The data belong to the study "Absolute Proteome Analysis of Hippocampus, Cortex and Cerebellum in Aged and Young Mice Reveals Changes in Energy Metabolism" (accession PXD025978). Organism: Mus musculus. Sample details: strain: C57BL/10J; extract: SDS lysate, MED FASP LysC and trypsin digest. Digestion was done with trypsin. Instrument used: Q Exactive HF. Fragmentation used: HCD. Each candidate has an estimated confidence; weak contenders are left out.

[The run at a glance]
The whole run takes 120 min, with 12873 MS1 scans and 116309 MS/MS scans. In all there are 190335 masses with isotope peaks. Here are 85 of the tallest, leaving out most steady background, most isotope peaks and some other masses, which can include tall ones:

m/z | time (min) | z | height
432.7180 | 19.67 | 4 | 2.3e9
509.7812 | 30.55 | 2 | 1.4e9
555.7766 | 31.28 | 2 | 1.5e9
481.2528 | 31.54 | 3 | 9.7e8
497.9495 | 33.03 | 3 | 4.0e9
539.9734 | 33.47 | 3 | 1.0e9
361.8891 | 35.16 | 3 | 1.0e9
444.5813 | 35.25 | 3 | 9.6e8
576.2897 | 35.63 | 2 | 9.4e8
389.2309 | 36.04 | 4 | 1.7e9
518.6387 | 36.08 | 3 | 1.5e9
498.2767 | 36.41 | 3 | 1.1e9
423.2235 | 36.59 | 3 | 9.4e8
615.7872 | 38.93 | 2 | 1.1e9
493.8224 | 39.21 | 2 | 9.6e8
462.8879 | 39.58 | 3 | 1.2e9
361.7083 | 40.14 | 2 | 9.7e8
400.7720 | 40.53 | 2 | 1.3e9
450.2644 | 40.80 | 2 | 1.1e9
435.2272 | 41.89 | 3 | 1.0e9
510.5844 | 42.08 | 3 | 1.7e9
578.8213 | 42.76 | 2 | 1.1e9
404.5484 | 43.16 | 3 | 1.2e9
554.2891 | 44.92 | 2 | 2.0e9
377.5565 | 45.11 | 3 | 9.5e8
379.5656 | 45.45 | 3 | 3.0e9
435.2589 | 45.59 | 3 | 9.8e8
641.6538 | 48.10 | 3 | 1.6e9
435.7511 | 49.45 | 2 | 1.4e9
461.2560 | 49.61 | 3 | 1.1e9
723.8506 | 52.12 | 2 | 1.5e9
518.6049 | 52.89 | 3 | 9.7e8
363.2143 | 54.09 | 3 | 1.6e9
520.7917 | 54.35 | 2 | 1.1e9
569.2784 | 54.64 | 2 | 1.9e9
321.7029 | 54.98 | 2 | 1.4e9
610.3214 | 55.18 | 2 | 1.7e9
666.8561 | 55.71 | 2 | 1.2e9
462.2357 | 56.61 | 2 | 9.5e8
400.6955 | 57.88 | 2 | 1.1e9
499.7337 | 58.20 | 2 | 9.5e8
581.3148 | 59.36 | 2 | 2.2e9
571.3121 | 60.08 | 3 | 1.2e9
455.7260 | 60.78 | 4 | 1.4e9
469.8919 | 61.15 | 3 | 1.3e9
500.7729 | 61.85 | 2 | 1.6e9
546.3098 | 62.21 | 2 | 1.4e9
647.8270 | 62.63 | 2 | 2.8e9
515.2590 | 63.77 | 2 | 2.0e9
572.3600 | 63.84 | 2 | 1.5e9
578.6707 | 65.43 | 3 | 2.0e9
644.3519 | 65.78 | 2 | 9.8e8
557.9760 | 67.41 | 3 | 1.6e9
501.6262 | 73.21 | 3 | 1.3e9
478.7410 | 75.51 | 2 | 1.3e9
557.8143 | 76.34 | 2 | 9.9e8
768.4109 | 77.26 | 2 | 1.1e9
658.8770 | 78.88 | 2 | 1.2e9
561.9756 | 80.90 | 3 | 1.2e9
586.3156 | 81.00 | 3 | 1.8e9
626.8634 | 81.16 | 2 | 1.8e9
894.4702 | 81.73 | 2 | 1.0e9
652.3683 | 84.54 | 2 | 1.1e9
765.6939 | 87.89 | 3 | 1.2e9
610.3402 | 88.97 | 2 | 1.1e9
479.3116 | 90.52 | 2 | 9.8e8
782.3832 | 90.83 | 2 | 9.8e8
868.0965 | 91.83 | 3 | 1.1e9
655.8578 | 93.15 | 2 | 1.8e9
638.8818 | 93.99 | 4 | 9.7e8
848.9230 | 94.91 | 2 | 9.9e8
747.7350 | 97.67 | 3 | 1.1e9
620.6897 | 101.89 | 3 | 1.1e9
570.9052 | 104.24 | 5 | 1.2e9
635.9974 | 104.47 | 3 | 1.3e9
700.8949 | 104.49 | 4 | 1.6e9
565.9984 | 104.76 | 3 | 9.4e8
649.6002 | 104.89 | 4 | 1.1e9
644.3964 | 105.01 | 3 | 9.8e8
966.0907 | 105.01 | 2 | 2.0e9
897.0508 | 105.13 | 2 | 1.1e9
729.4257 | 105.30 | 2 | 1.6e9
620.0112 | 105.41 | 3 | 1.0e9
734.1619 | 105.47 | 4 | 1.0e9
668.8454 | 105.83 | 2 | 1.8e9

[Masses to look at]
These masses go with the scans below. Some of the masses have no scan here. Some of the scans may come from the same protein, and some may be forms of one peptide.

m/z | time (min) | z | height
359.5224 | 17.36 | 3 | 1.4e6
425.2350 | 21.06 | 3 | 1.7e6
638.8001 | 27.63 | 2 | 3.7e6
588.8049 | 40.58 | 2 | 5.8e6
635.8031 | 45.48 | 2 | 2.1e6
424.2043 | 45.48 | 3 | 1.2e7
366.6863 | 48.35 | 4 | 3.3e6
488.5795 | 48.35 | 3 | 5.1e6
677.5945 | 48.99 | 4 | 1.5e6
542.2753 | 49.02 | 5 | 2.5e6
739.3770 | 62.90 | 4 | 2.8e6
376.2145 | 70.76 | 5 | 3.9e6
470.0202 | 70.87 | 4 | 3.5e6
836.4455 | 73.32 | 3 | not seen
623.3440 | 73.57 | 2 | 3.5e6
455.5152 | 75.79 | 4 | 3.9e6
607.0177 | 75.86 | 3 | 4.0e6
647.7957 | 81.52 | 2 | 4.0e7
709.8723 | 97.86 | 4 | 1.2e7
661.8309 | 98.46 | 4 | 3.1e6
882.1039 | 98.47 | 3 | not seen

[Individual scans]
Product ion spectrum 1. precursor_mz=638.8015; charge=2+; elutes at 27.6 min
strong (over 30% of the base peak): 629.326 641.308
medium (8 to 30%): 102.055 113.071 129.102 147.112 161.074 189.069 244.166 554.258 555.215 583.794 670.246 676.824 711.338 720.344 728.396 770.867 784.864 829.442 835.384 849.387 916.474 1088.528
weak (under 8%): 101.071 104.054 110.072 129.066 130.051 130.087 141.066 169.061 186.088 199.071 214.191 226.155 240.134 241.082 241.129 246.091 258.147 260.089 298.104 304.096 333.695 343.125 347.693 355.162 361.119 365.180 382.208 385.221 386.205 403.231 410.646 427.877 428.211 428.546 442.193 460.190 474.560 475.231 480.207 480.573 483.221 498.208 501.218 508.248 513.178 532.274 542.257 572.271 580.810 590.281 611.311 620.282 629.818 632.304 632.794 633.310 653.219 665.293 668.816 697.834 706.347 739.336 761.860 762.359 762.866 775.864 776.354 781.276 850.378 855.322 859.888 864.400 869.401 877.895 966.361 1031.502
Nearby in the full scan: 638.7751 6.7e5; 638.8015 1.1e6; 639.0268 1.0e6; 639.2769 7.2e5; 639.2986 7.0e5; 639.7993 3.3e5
First choice: GMGDSTVPEQQK
Conf.: 0.90
Also possible: nothing close
Fragment assignments:
- imm(Q), 101.071
- imm(E), 102.055
- imm(M), 104.054
- y1-H2O, 129.102
- y1-NH3, 130.087
- y1, 147.112
- a2, 161.074
- b2, 189.069
- b3, 246.091
- y2-NH3, 258.147
- int GDS, 260.089
- int MGD, 304.096
- int PEQ, 355.162
- b4, 361.119
- y3-H2O, 385.221
- y3-NH3, 386.205
- y3, 403.231
- int PEQQ, 483.221
- y4, 532.274
- y5-H2O, 611.311
- y5, 629.326
- y6, 728.396
- y7, 829.442
- y8, 916.474
- y9, 1031.502
- y10, 1088.528

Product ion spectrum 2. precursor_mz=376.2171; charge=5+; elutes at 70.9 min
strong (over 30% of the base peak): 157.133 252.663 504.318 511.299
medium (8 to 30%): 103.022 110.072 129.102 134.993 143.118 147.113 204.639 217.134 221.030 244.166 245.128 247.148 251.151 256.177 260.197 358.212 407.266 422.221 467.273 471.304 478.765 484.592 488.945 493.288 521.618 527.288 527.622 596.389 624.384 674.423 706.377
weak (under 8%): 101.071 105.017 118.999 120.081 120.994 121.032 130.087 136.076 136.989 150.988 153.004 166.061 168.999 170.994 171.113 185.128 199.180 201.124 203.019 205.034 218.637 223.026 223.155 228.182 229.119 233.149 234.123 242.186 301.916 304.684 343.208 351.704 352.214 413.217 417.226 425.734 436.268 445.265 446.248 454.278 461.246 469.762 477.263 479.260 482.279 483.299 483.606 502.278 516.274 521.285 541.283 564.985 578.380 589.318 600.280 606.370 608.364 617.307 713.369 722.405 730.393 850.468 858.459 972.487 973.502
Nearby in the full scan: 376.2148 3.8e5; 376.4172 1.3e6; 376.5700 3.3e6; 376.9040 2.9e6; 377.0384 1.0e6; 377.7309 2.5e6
First choice: ALLDMRTLLQNHPRAK
Conf.: 0.99
Also possible: nothing close
Fragment assignments:
- imm(Q), 101.071
- imm(H), 110.072
- y1-H2O, 129.102
- y1-NH3, 130.087
- y1, 147.113
- a2, 157.133
- b2, 185.128
- y2-NH3, 201.124
- y5^2, 304.684
- y7-NH3^2, 417.226
- y7^2, 425.734
- y11^3, 445.265
- y4-NH3, 454.278
- y4, 471.304
- y8^2, 482.279
- y12^3, 488.945
- y13^3, 527.288
- y13^3 iso1, 527.622
- y14^3, 564.985
- y5, 608.364
- y6, 722.405
- y7, 850.468
Likely interfering peptide: RVPTGLPFIK, 3+, precursor 376.57. Ions: b2 256.177, y2 260.197, y3 407.266, y4 504.318, b5 511.299, b6 624.384, y6 674.423

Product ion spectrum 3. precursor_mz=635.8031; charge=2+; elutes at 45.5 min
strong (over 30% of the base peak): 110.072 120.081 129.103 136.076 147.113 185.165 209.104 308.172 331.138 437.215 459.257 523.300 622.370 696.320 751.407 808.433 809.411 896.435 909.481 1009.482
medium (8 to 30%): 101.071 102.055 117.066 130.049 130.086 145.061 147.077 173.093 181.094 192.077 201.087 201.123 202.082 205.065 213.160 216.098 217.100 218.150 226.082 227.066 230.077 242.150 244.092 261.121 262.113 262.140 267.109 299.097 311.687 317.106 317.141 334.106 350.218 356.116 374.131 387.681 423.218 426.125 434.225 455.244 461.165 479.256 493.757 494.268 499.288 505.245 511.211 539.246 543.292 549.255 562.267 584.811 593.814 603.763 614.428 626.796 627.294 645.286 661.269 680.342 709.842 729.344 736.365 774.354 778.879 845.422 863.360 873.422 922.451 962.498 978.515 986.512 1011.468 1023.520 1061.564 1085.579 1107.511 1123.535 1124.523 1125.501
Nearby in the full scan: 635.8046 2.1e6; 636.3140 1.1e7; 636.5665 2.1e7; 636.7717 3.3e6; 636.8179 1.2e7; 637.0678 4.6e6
First choice: FNSGNRWFDK
Conf.: 0.90
Also possible: nothing close
Fragment assignments:
- imm(F), 120.081
- y1-H2O, 129.103
- y1-NH3, 130.086
- y1, 147.113
- y2, 262.140
- b3-H2O, 331.138
- b8^2, 505.245
- y9^2, 562.267
- parent-H2O^2, 626.796
- parent-NH3^2, 627.294
- y7, 922.451
- b8, 1009.482
- y9, 1123.535
Likely interfering peptide: VLHEAEGHIVTCETNTGEVYRGK, 4+, precursor 636.32. Ions: b2 213.160, b3 350.218, y4 523.300, y5 622.370, b7 736.365, y6 751.407, y7 808.433, b8 873.422, y8 909.481, b9 986.512, y9 1023.520, b10 1085.579

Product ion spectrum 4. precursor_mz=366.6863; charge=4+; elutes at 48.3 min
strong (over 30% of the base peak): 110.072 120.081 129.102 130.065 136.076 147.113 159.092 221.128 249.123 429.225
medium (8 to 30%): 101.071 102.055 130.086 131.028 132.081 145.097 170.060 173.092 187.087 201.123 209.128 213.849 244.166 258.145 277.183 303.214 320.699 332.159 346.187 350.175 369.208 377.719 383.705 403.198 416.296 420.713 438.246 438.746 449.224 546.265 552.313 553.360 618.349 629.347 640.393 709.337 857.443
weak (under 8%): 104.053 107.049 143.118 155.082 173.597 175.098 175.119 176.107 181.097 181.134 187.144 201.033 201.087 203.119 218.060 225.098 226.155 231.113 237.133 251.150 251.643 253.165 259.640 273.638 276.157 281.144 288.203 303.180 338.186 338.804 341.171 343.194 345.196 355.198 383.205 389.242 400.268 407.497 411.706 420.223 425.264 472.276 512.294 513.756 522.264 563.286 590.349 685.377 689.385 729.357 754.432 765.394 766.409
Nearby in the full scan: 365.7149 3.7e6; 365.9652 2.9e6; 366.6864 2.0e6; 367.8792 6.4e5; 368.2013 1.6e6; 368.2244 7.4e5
First choice: TFTAWCNSHLRK
Conf.: 0.99
Also possible: nothing close
Fragment assignments:
- imm(H), 110.072
- imm(F), 120.081
- y1-H2O, 129.102
- y1-NH3, 130.086
- int TA-CO, 145.097
- y1, 147.113
- int TA-H2O, 155.082
- imm(W), 159.092
- int TA, 173.092
- int CN, 218.060
- a2, 221.128
- int SH, 225.098
- b2-H2O, 231.113
- b2, 249.123
- int HL, 251.150
- y4^2, 277.183
- y2, 303.214
- y5^2, 320.699
- b3-H2O, 332.159
- int SHL, 338.186
- b3, 350.175
- y6-NH3^2, 369.208
- y6^2, 377.719
- b4-H2O, 403.198
- y3, 416.296
- y7-H2O^2, 420.223
- y7-NH3^2, 420.713
- y7^2, 429.225
- y8-NH3^2, 513.756
- y8^2, 522.264
- y4, 553.360
- y5, 640.393
- y6, 754.432
- y7, 857.443

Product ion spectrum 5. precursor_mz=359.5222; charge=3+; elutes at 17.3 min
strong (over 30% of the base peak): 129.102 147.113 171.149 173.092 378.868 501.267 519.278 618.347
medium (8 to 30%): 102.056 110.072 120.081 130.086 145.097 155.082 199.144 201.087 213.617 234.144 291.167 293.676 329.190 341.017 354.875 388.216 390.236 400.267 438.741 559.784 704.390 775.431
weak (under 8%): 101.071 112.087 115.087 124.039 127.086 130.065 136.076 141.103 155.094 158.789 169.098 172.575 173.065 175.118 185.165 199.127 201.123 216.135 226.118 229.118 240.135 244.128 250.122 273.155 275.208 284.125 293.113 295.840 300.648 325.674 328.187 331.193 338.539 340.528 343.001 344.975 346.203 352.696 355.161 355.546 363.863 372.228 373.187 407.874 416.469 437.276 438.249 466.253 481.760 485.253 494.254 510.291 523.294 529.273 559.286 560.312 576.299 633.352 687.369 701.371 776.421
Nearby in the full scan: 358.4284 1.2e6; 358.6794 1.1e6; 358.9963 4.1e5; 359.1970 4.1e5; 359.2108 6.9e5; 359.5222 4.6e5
First choice: AETAANRICK
Conf.: 0.99
Also possible: nothing close
Fragment assignments:
- imm(E), 102.056
- imm(R-NH3), 112.087
- y1-H2O, 129.102
- y1-NH3, 130.086
- y1, 147.113
- a2, 173.092
- b2, 201.087
- int TAA-H2O, 226.118
- int TAA, 244.128
- y2, 250.122
- b3-H2O, 284.125
- y6^2, 352.696
- b4-H2O, 355.161
- y7^2, 388.216
- y8^2, 438.741
- y9-H2O^2, 494.254
- y5, 633.352
- y6-NH3, 687.369
- y6, 704.390
- y7, 775.431

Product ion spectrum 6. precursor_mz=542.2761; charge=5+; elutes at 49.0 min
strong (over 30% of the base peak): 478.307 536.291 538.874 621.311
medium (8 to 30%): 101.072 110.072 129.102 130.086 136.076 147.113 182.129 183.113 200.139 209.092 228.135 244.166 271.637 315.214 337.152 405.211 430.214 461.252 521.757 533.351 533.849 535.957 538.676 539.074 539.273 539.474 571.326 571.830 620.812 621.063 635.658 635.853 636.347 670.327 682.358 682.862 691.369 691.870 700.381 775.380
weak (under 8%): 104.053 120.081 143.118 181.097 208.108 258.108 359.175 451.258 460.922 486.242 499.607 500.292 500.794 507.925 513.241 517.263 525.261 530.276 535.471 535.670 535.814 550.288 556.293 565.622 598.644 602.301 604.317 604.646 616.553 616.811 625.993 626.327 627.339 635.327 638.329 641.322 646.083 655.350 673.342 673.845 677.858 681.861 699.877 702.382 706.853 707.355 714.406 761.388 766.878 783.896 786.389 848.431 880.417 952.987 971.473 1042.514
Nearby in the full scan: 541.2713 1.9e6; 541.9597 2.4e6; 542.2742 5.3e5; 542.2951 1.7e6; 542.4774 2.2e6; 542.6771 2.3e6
First choice: QVPRVSDDVYRNHVAGQMLHGGGSK
Conf.: 0.90
Also possible: nothing close
Fragment assignments:
- a1, 101.072
- imm(M), 104.053
- imm(H), 110.072
- y1-H2O, 129.102
- y1-NH3, 130.086
- imm(Y), 136.076
- y1, 147.113
- a2, 200.139
- b2, 228.135
- y6^2, 271.637
- y5, 405.211
- int GQML, 430.214
- y10^2, 486.242
- y11-NH3^2, 513.241
- y11^2, 521.757
- parent-H2O^5, 538.676
- parent-NH3^5, 538.874
- parent-NH3^5 iso1, 539.074
- parent-NH3^5 iso2, 539.273
- parent-NH3^5 iso3, 539.474
- b16^3, 598.644
- y17^3, 604.317
- y7-NH3, 638.329
- b17^3, 641.322
- y7, 655.350
- b12-NH3^2, 706.853
- b12-NH3^2 iso1, 707.355
- b13-NH3^2, 775.380
- b13^2, 783.896
- y8, 786.389
- b8-NH3, 880.417
- b17-NH3^2, 952.987
- y10, 971.473
- y11, 1042.514

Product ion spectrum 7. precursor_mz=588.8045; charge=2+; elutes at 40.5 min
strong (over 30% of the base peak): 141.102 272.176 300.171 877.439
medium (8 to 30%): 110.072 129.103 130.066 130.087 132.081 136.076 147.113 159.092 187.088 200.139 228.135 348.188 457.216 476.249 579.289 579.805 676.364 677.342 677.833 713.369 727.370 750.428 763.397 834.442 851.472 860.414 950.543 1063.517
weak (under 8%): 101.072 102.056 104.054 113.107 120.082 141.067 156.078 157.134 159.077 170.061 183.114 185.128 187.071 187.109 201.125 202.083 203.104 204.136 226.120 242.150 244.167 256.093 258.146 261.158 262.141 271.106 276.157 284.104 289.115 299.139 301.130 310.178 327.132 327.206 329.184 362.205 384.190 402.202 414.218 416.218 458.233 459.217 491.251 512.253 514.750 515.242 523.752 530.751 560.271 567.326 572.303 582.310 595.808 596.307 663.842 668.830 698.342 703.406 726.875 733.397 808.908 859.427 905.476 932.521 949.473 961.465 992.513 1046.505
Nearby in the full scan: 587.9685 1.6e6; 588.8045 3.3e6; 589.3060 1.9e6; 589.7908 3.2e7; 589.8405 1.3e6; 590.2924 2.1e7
First choice: IWNSSLQSNK
Conf.: 0.99
Also possible: nothing close
Fragment assignments:
- imm(Q), 101.072
- y1-H2O, 129.103
- y1-NH3, 130.087
- y1, 147.113
- imm(W), 159.092
- int SL-H2O, 183.114
- int SL, 201.125
- int NS, 202.083
- int LQ, 242.150
- y2, 261.158
- int NSS-H2O, 271.106
- a2, 272.176
- int NSS, 289.115
- b2, 300.171
- int WN, 301.130
- int SLQ, 329.184
- y3, 348.188
- int NSSL, 402.202
- b3, 414.218
- int SSLQ, 416.218
- y4-H2O, 458.233
- y4-NH3, 459.217
- y4, 476.249
- y9-NH3^2, 523.752
- y5-NH3, 572.303
- parent-H2O^2, 579.805
- y6, 676.364
- y7, 763.397
- y8-H2O, 859.427
- y8-NH3, 860.414
- y8, 877.439
- y9, 1063.517
Likely interfering peptide: GESAMLVENTK, 2+, precursor 589.79. Ions: b2 187.071, y3 362.205, y7 834.442, y8 905.476, y9 992.513

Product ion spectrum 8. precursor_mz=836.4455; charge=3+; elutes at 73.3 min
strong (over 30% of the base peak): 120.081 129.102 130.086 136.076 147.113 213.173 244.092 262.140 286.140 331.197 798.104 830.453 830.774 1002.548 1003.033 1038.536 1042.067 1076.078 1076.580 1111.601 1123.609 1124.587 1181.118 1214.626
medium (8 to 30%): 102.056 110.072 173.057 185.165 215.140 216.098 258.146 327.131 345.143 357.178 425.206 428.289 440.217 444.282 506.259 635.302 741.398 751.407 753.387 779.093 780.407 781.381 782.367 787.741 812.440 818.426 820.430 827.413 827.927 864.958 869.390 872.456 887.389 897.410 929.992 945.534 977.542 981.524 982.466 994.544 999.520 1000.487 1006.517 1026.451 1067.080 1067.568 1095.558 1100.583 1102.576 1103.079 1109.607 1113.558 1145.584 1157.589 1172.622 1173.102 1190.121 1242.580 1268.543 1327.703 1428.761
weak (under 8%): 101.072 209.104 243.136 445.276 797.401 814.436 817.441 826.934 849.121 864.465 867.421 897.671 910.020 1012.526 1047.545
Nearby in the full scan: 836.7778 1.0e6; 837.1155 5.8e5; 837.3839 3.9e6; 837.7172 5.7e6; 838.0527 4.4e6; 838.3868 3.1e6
First choice: DGLAFNALIHRHRPELIEYDK
Conf.: 0.99
Also possible: nothing close
Fragment assignments:
- imm(E), 102.056
- imm(H), 110.072
- imm(F), 120.081
- y1-H2O, 129.102
- y1-NH3, 130.086
- imm(Y), 136.076
- y1, 147.113
- b2, 173.057
- a3, 258.146
- y2, 262.140
- b3, 286.140
- b4, 357.178
- y3, 425.206
- y18^3, 741.398
- b13^2, 751.407
- y19^3, 779.093
- y6, 780.407
- y20^3, 798.104
- parent-H2O^3, 830.453
- parent-NH3^3, 830.774
- b15^2, 864.465
- y14^2, 910.020
- y15^2, 945.534
- b17^2, 977.542
- y16^2, 1002.548
- y8, 1006.517
- b18^2, 1042.067
- y17-H2O^2, 1067.080
- y17-NH3^2, 1067.568
- y17^2, 1076.078
- y17^2 iso1, 1076.580
- y18-H2O^2, 1102.576
- y18-NH3^2, 1103.079
- y18^2, 1111.601
- b19^2, 1123.609
- y9-NH3, 1145.584
- b20-NH3^2, 1172.622
- b20^2, 1181.118
- b12-H2O, 1327.703
Likely interfering peptide: EIETYHNLLEGGQEDFESSGAGK, 3+, precursor 837.38. Ions: b2 243.136, y6 506.259, y7 635.302, y8 782.367, b7 887.389, b9 1113.558, y13 1268.543

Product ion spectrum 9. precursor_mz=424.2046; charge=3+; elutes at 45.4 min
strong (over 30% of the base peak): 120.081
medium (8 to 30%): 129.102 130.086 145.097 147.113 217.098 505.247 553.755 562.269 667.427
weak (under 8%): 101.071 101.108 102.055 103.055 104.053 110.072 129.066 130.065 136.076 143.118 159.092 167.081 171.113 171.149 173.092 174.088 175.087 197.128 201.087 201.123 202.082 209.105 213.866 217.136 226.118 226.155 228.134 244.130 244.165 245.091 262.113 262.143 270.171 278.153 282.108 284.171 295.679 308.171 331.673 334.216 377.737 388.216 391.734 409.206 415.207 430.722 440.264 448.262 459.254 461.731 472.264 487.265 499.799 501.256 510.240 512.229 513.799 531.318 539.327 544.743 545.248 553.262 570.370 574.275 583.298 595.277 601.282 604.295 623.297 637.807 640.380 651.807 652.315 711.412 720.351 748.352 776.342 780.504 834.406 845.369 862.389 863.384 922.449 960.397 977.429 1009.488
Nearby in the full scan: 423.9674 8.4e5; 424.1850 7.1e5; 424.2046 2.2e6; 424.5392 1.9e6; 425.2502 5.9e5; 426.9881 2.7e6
Same neutral mass as scan 3, at another charge and at about the same time. The peaks in common include scan 3's y1, y2, y7 and y9^2.
First choice: FNSGNRWFDK
Conf.: 0.99
Also possible: nothing close
Fragment assignments:
- imm(K), 101.108
- imm(F), 120.081
- y1-H2O, 129.102
- y1-NH3, 130.086
- y1, 147.113
- imm(W), 159.092
- int NS-CO, 174.088
- int NS, 202.082
- y2-H2O, 244.130
- b2-NH3, 245.091
- y2, 262.143
- y3, 409.206
- int SGNR, 415.207
- y7^2, 461.731
- y8^2, 505.247
- y9-H2O^2, 553.262
- y9-NH3^2, 553.755
- y9^2, 562.269
- y4, 595.277
- a7, 834.406
- b7-NH3, 845.369
- b7, 862.389
- y7, 922.449
- y8, 1009.488

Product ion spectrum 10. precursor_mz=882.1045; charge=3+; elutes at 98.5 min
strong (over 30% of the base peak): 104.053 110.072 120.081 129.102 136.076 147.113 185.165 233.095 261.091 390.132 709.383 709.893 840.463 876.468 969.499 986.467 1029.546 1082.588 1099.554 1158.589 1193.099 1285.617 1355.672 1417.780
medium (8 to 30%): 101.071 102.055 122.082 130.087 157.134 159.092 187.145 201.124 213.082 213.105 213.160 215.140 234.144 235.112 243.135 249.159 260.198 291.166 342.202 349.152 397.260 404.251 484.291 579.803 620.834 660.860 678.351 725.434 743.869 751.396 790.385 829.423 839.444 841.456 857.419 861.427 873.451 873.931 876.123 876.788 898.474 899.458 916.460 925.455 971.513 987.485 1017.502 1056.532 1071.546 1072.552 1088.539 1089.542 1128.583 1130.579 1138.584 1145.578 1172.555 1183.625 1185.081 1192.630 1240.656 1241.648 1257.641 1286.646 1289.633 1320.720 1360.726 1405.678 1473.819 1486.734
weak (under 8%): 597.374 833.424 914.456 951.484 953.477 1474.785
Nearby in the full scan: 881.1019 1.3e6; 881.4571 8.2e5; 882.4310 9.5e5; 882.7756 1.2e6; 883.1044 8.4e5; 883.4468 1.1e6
First choice: MEEIGRISIEMN(deam)GTLEDQLSHLK
Conf.: 0.99
Also possible: nothing close
Fragment assignments:
- imm(Q), 101.071
- imm(E), 102.055
- imm(M), 104.053
- imm(H), 110.072
- y1-H2O, 129.102
- y1-NH3, 130.087
- y1, 147.113
- a2, 233.095
- y2, 260.198
- b2, 261.091
- b3, 390.132
- y3, 397.260
- y4, 484.291
- b10^2, 579.803
- y5, 597.374
- y11^2, 620.834
- y12^2, 678.351
- y6, 725.434
- y13^2, 743.869
- b7, 829.423
- y7, 840.463
- b8, 916.460
- y8-H2O, 951.484
- y8, 969.499
- b9, 1029.546
- y19^2, 1071.546
- y9, 1082.588
- b10, 1158.589
- y10, 1183.625
- y21^2, 1192.630
- y11, 1240.656
- y11 iso1, 1241.648
- b11, 1289.633
- y12, 1355.672
- y13, 1486.734

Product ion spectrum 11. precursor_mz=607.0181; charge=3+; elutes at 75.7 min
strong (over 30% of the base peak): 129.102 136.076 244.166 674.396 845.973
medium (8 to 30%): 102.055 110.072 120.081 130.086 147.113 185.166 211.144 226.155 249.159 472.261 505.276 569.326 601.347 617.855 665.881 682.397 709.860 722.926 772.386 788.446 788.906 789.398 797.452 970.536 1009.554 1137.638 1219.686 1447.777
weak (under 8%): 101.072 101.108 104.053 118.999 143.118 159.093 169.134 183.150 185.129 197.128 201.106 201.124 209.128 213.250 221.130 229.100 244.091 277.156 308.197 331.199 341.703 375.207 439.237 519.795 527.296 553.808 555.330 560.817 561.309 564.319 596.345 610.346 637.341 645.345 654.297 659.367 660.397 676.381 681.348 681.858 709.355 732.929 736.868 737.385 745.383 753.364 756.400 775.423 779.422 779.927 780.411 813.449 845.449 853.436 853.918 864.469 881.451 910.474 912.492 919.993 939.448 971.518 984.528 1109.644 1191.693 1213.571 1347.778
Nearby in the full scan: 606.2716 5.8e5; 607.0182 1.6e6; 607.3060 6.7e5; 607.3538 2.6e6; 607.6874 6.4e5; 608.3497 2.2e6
First choice: KPELVRSPMVPLPMPK
Conf.: 0.99
Also possible: nothing close
Fragment assignments:
- a1, 101.108
- imm(E), 102.055
- imm(M), 104.053
- y1-H2O, 129.102
- y1-NH3, 130.086
- y1, 147.113
- int VP-CO, 169.134
- int PL-CO, 183.150
- int VP, 197.128
- int PM-CO, 201.106
- b2-NH3, 209.128
- int PL, 211.144
- b2, 226.155
- int PM, 229.100
- y2, 244.166
- int PLP, 308.197
- y6^2, 341.703
- y3, 375.207
- int PLPM, 439.237
- y4, 472.261
- y9^2, 505.276
- b9^2, 519.795
- b10-NH3^2, 560.817
- y15^3, 564.319
- b10^2, 569.326
- parent-NH3^3, 601.347
- b11^2, 617.855
- b12-NH3^2, 665.881
- b12^2, 674.396
- y12^2, 676.381
- y6, 682.397
- b13^2, 722.926
- y13^2, 732.929
- b14-H2O^2, 779.422
- b14-NH3^2, 779.927
- b14^2, 788.446
- y14^2, 797.452
- y15^2, 845.973
- y8, 912.492
- y9, 1009.554
- b10, 1137.638
- b12, 1347.778
Likely interfering peptide: LRAEGPQEWVFQECK, 3+, precursor 607.30. Ions: b5 527.296, y5 654.297, y6 753.364, b8 881.451

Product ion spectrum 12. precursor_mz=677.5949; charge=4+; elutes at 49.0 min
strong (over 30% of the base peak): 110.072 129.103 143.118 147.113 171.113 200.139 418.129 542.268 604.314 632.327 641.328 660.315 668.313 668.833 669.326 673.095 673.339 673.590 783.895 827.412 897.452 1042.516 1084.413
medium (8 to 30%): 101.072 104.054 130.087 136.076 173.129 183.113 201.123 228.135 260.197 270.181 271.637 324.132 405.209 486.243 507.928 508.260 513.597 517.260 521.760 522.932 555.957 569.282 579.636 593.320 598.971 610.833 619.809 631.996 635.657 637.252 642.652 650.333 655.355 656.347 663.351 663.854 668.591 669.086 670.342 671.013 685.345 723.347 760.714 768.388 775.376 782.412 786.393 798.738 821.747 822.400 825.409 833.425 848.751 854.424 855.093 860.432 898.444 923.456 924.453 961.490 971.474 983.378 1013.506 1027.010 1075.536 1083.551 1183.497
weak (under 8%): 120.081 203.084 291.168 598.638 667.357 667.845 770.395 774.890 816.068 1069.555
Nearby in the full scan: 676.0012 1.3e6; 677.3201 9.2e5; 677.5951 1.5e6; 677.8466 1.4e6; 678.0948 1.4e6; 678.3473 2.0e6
Same neutral mass as scan 6, in a different charge state and at about the same time. Recurring here: that scan's y6^2, y7, y8, y10, y10^2, y11, y11^2 and y17^3.
First choice: QVPRVSDDVYRNHVAGQMLHGGGSK
Conf.: 0.99
Also possible: nothing close
Fragment assignments:
- a1, 101.072
- imm(M), 104.054
- imm(H), 110.072
- y1-H2O, 129.103
- y1-NH3, 130.087
- imm(Y), 136.076
- int VA-CO, 143.118
- y1, 147.113
- int VA, 171.113
- a2, 200.139
- b2, 228.135
- y6^2, 271.637
- y3, 291.168
- y5, 405.209
- y10^2, 486.243
- y11^2, 521.760
- b13^3, 522.932
- y6, 542.268
- b14^3, 555.957
- b15^3, 579.636
- b16^3, 598.638
- b16^3 iso1, 598.971
- y17^3, 604.314
- b17^3, 641.328
- y18^3, 642.652
- y7, 655.355
- parent-H2O^4, 673.095
- parent-NH3^4, 673.339
- parent-NH3^4 iso1, 673.590
- b20^3, 768.388
- y15^2, 774.890
- b13-NH3^2, 775.376
- b7, 782.412
- b13^2, 783.895
- y8, 786.393
- b23^3, 825.409
- y23^3, 827.412
- b14^2, 833.425
- b24^3, 854.424
- y24^3, 860.432
- b8, 897.452
- b17^2, 961.490
- y10, 971.474
- b18^2, 1027.010
- y11, 1042.516
- b19^2, 1083.551

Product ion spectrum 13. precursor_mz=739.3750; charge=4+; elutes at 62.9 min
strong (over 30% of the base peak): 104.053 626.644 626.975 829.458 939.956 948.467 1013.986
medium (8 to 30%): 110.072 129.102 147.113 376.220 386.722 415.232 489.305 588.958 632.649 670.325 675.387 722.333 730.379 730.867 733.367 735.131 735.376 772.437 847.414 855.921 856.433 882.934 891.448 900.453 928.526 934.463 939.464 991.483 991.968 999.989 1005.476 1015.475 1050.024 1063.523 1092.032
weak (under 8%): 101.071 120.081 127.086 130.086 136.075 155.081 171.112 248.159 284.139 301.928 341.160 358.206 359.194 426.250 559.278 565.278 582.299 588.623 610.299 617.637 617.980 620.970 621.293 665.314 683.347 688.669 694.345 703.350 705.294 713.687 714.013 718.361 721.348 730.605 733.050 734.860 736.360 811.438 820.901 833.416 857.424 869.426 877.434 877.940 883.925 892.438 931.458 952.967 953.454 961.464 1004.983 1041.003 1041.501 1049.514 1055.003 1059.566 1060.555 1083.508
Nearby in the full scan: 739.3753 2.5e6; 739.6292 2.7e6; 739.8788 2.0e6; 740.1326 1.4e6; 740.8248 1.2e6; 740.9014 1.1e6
First choice: QQSNEHLRRQFASQANMVGPWIQTK
Conf.: 0.99
Also possible: nothing close
Fragment assignments:
- a1, 101.071
- imm(M), 104.053
- imm(H), 110.072
- imm(F), 120.081
- int GP-CO, 127.086
- y1-H2O, 129.102
- y1-NH3, 130.086
- y1, 147.113
- int GP, 155.081
- y2, 248.159
- int PW, 284.139
- int GPW, 341.160
- y3-H2O, 358.206
- y3-NH3, 359.194
- y3, 376.220
- y6^2, 386.722
- y7^2, 415.232
- y4, 489.305
- b16^3, 632.649
- y5, 675.387
- y13^2, 730.379
- y6, 772.437
- y7, 829.458
- b14-NH3^2, 847.414
- b14^2, 855.921
- b15-NH3^2, 882.934
- b15^2, 891.448
- y8, 928.526
- b16-H2O^2, 939.464
- b16-NH3^2, 939.956
- b16^2, 948.467
- b17-H2O^2, 1004.983
- b17-NH3^2, 1005.476
- b17^2, 1013.986
- b18-NH3^2, 1055.003
- y9, 1059.566
- b18^2, 1063.523
- b19^2, 1092.032

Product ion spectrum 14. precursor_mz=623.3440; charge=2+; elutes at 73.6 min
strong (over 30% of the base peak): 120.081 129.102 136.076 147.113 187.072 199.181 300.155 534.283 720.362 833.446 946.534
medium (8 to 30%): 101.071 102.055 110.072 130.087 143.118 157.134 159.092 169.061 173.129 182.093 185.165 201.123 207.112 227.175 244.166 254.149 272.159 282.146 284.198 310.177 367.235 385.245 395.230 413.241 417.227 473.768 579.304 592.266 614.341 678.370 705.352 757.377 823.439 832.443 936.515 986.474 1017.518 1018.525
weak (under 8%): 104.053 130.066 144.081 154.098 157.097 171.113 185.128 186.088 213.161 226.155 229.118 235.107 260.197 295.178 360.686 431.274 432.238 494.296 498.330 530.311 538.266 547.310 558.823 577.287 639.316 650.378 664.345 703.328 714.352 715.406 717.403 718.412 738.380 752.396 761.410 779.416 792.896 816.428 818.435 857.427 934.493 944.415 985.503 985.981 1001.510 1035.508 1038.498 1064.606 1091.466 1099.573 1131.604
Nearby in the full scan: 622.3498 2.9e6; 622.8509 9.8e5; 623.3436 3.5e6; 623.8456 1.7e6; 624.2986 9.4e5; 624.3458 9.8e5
First choice: EGLLLWCQRK
Conf.: 0.99
Also possible: nothing close
Fragment assignments:
- imm(Q), 101.071
- a1, 102.055
- y1-H2O, 129.102
- y1-NH3, 130.087
- int GL-CO, 143.118
- y1, 147.113
- imm(W), 159.092
- b2-H2O, 169.061
- int GL, 171.113
- b2, 187.072
- int LL-CO, 199.181
- int LL, 227.175
- a3, 272.159
- b3-H2O, 282.146
- int GLL, 284.198
- b3, 300.155
- y5^2, 360.686
- a4, 385.245
- b4-H2O, 395.230
- b4, 413.241
- y6^2, 417.227
- y3, 431.274
- y7^2, 473.768
- y8^2, 530.311
- y4, 534.283
- y9^2, 558.823
- parent-H2O^2, 614.341
- y5-NH3, 703.328
- y5, 720.362
- y6-NH3, 816.428
- y6, 833.446
- y7, 946.534
- b9, 1099.573

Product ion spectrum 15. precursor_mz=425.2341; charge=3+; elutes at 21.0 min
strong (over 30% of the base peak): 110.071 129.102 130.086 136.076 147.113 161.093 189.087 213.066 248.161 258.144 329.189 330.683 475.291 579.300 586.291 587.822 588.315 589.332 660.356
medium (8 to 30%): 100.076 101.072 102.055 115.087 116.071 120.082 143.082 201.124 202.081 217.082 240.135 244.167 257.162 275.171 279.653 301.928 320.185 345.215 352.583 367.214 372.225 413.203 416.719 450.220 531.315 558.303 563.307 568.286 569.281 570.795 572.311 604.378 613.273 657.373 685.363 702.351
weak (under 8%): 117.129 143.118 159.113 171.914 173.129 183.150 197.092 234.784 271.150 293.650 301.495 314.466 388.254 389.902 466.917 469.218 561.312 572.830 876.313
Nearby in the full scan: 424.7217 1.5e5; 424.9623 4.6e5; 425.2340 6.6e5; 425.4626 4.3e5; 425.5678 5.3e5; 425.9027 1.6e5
First choice: VNRESVNSIQK
Conf.: 0.99
Also possible: nothing close
Fragment assignments:
- imm(Q), 101.072
- imm(E), 102.055
- y1-H2O, 129.102
- y1-NH3, 130.086
- y1, 147.113
- b2-NH3, 197.092
- y2-H2O, 257.162
- y2-NH3, 258.144
- y2, 275.171
- b5^2, 293.650
- y3, 388.254
- y4, 475.291
- a5, 558.303
- b5-H2O, 568.286
- y5-NH3, 572.311
- y10-NH3^2, 579.300
- b5, 586.291
- y10^2, 587.822
- y5, 589.332
- b6, 685.363

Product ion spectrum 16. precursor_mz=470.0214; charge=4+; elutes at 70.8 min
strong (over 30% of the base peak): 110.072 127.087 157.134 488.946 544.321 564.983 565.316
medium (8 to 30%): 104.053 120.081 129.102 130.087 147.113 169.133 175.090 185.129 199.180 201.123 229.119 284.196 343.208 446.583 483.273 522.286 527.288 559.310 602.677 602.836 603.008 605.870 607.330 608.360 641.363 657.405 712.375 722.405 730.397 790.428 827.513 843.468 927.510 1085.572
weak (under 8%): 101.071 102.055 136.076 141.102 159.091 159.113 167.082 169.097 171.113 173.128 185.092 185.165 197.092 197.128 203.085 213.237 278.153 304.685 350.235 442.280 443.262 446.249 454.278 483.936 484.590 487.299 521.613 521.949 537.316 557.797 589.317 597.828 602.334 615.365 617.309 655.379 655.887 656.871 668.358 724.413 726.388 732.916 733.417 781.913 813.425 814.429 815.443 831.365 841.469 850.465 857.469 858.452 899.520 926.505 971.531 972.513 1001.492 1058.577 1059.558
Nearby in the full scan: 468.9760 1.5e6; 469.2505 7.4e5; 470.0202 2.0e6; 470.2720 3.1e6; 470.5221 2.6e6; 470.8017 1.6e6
Same neutral mass as scan 2, in a different charge state and at about the same time. Recurring here: that scan's y1, y5, y5^2, y6, y7, y12^3, y13^3 and y14^3.
First choice: ALLDMRTLLQNHPRAK
Conf.: 0.98
Also possible: nothing close
Fragment assignments:
- imm(Q), 101.071
- imm(M), 104.053
- imm(H), 110.072
- y1-H2O, 129.102
- y1-NH3, 130.087
- y1, 147.113
- a2, 157.134
- b2, 185.129
- y2-NH3, 201.123
- y5^2, 304.685
- y4-NH3, 454.278
- y12^3, 488.946
- y13^3, 527.288
- y14^3, 564.983
- y14^3 iso1, 565.316
- y15^3, 602.677
- y15^3 iso1, 603.008
- y5, 608.360
- y6, 722.405
- y12^2, 732.916
- y12^2 iso1, 733.417
- y13-NH3^2, 781.913
- y13^2, 790.428
- y7, 850.465
- b15-NH3^2, 857.469
Likely interfering peptide: LGIIGVVNR, 2+, precursor 470.80. Ions: b2 171.113, b3 284.196, y4 487.299, y5 544.321, y6 657.405, y8 827.513

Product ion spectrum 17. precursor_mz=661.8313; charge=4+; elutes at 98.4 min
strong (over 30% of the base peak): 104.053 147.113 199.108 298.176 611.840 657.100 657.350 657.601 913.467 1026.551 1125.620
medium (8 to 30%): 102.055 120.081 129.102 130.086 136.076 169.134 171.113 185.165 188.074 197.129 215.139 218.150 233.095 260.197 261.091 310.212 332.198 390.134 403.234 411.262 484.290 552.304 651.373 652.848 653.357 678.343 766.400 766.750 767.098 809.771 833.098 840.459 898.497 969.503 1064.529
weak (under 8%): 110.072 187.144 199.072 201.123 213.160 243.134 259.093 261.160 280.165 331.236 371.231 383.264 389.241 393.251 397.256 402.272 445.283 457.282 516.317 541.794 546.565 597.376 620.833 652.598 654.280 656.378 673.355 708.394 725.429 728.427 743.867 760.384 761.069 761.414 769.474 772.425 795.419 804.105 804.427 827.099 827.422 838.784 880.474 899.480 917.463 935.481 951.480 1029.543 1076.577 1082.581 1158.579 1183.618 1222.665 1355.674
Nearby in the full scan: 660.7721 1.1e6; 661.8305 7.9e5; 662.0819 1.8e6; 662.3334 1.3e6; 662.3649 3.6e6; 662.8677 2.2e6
Same neutral mass as scan 10, at another charge and at about the same time. Recurring here: that scan's y7, y8, y9, y10, y11^2, y12, y12^2 and y13^2.
First choice: MEEIGRISIEMN(deam)GTLEDQLSHLK
Conf.: 0.98
Also possible: nothing close
Fragment assignments:
- imm(E), 102.055
- imm(M), 104.053
- imm(H), 110.072
- y1-H2O, 129.102
- y1-NH3, 130.086
- y1, 147.113
- a2, 233.095
- y2, 260.197
- b2, 261.091
- b3, 390.134
- y3, 397.256
- y4, 484.290
- y9^2, 541.794
- y5, 597.376
- y11^2, 620.833
- y12^2, 678.343
- y6-NH3, 708.394
- y6, 725.429
- y13^2, 743.867
- y21^3, 795.419
- y7, 840.459
- y8-H2O, 951.480
- y8, 969.503
- b9, 1029.543
- y9, 1082.581
- b10, 1158.579
- y10, 1183.618
- y11-H2O, 1222.665
- y12, 1355.674

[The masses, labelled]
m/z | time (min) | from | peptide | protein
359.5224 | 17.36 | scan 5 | AETAANRICK | Actn4 (or a close relative)
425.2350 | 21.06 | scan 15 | VNRESVNSIQK | Crat
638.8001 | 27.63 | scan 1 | GMGDSTVPEQQK | Crat
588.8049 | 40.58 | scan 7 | IWNSSLQSNK | Crat
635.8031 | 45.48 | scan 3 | FNSGNRWFDK | Crat
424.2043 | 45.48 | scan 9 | FNSGNRWFDK | Crat
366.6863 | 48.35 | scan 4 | TFTAWCNSHLRK | Actn4 (or a close relative)
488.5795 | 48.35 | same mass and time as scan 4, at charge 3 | TFTAWCNSHLRK | Actn4 (or a close relative)
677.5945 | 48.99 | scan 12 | QVPRVSDDVYRNHVAGQMLHGGGSK | Crat
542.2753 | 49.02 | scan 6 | QVPRVSDDVYRNHVAGQMLHGGGSK | Crat
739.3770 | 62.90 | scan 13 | QQSNEHLRRQFASQANMVGPWIQTK | Actn4
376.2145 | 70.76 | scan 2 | ALLDMRTLLQNHPRAK | Crat
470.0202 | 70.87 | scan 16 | ALLDMRTLLQNHPRAK | Crat
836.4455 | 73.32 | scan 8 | DGLAFNALIHRHRPELIEYDK | Actn4
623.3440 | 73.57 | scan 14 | EGLLLWCQRK | Actn4 (or a close relative)
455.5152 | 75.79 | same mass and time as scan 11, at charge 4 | KPELVRSPMVPLPMPK | Crat
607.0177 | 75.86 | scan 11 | KPELVRSPMVPLPMPK | Crat
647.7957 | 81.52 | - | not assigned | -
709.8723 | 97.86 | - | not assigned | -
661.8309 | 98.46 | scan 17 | MEEIGRISIEMN(deam)GTLEDQLSHLK | Actn4
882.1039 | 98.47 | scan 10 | MEEIGRISIEMN(deam)GTLEDQLSHLK | Actn4

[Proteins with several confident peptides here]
- Scans 1, 2, 3, 6, 7, 9, 11, 12, 15 and 16: 7 peptides of Carnitine O-acetyltransferase (Crat, P47934). These scans cover residues 236-245, 271-281, 291-325, 364-379, 481-492 and 610-625 of its 626 residues.
- Scans 4, 5, 8, 10, 13, 14 and 17: 6 peptides of Alpha-actinin-4 (Actn4, P57780). These scans cover residues 56-67, 168-177, 195-215, 275-284 and 645-692 of its 912 residues. 3 of the peptides could also come from a close relative.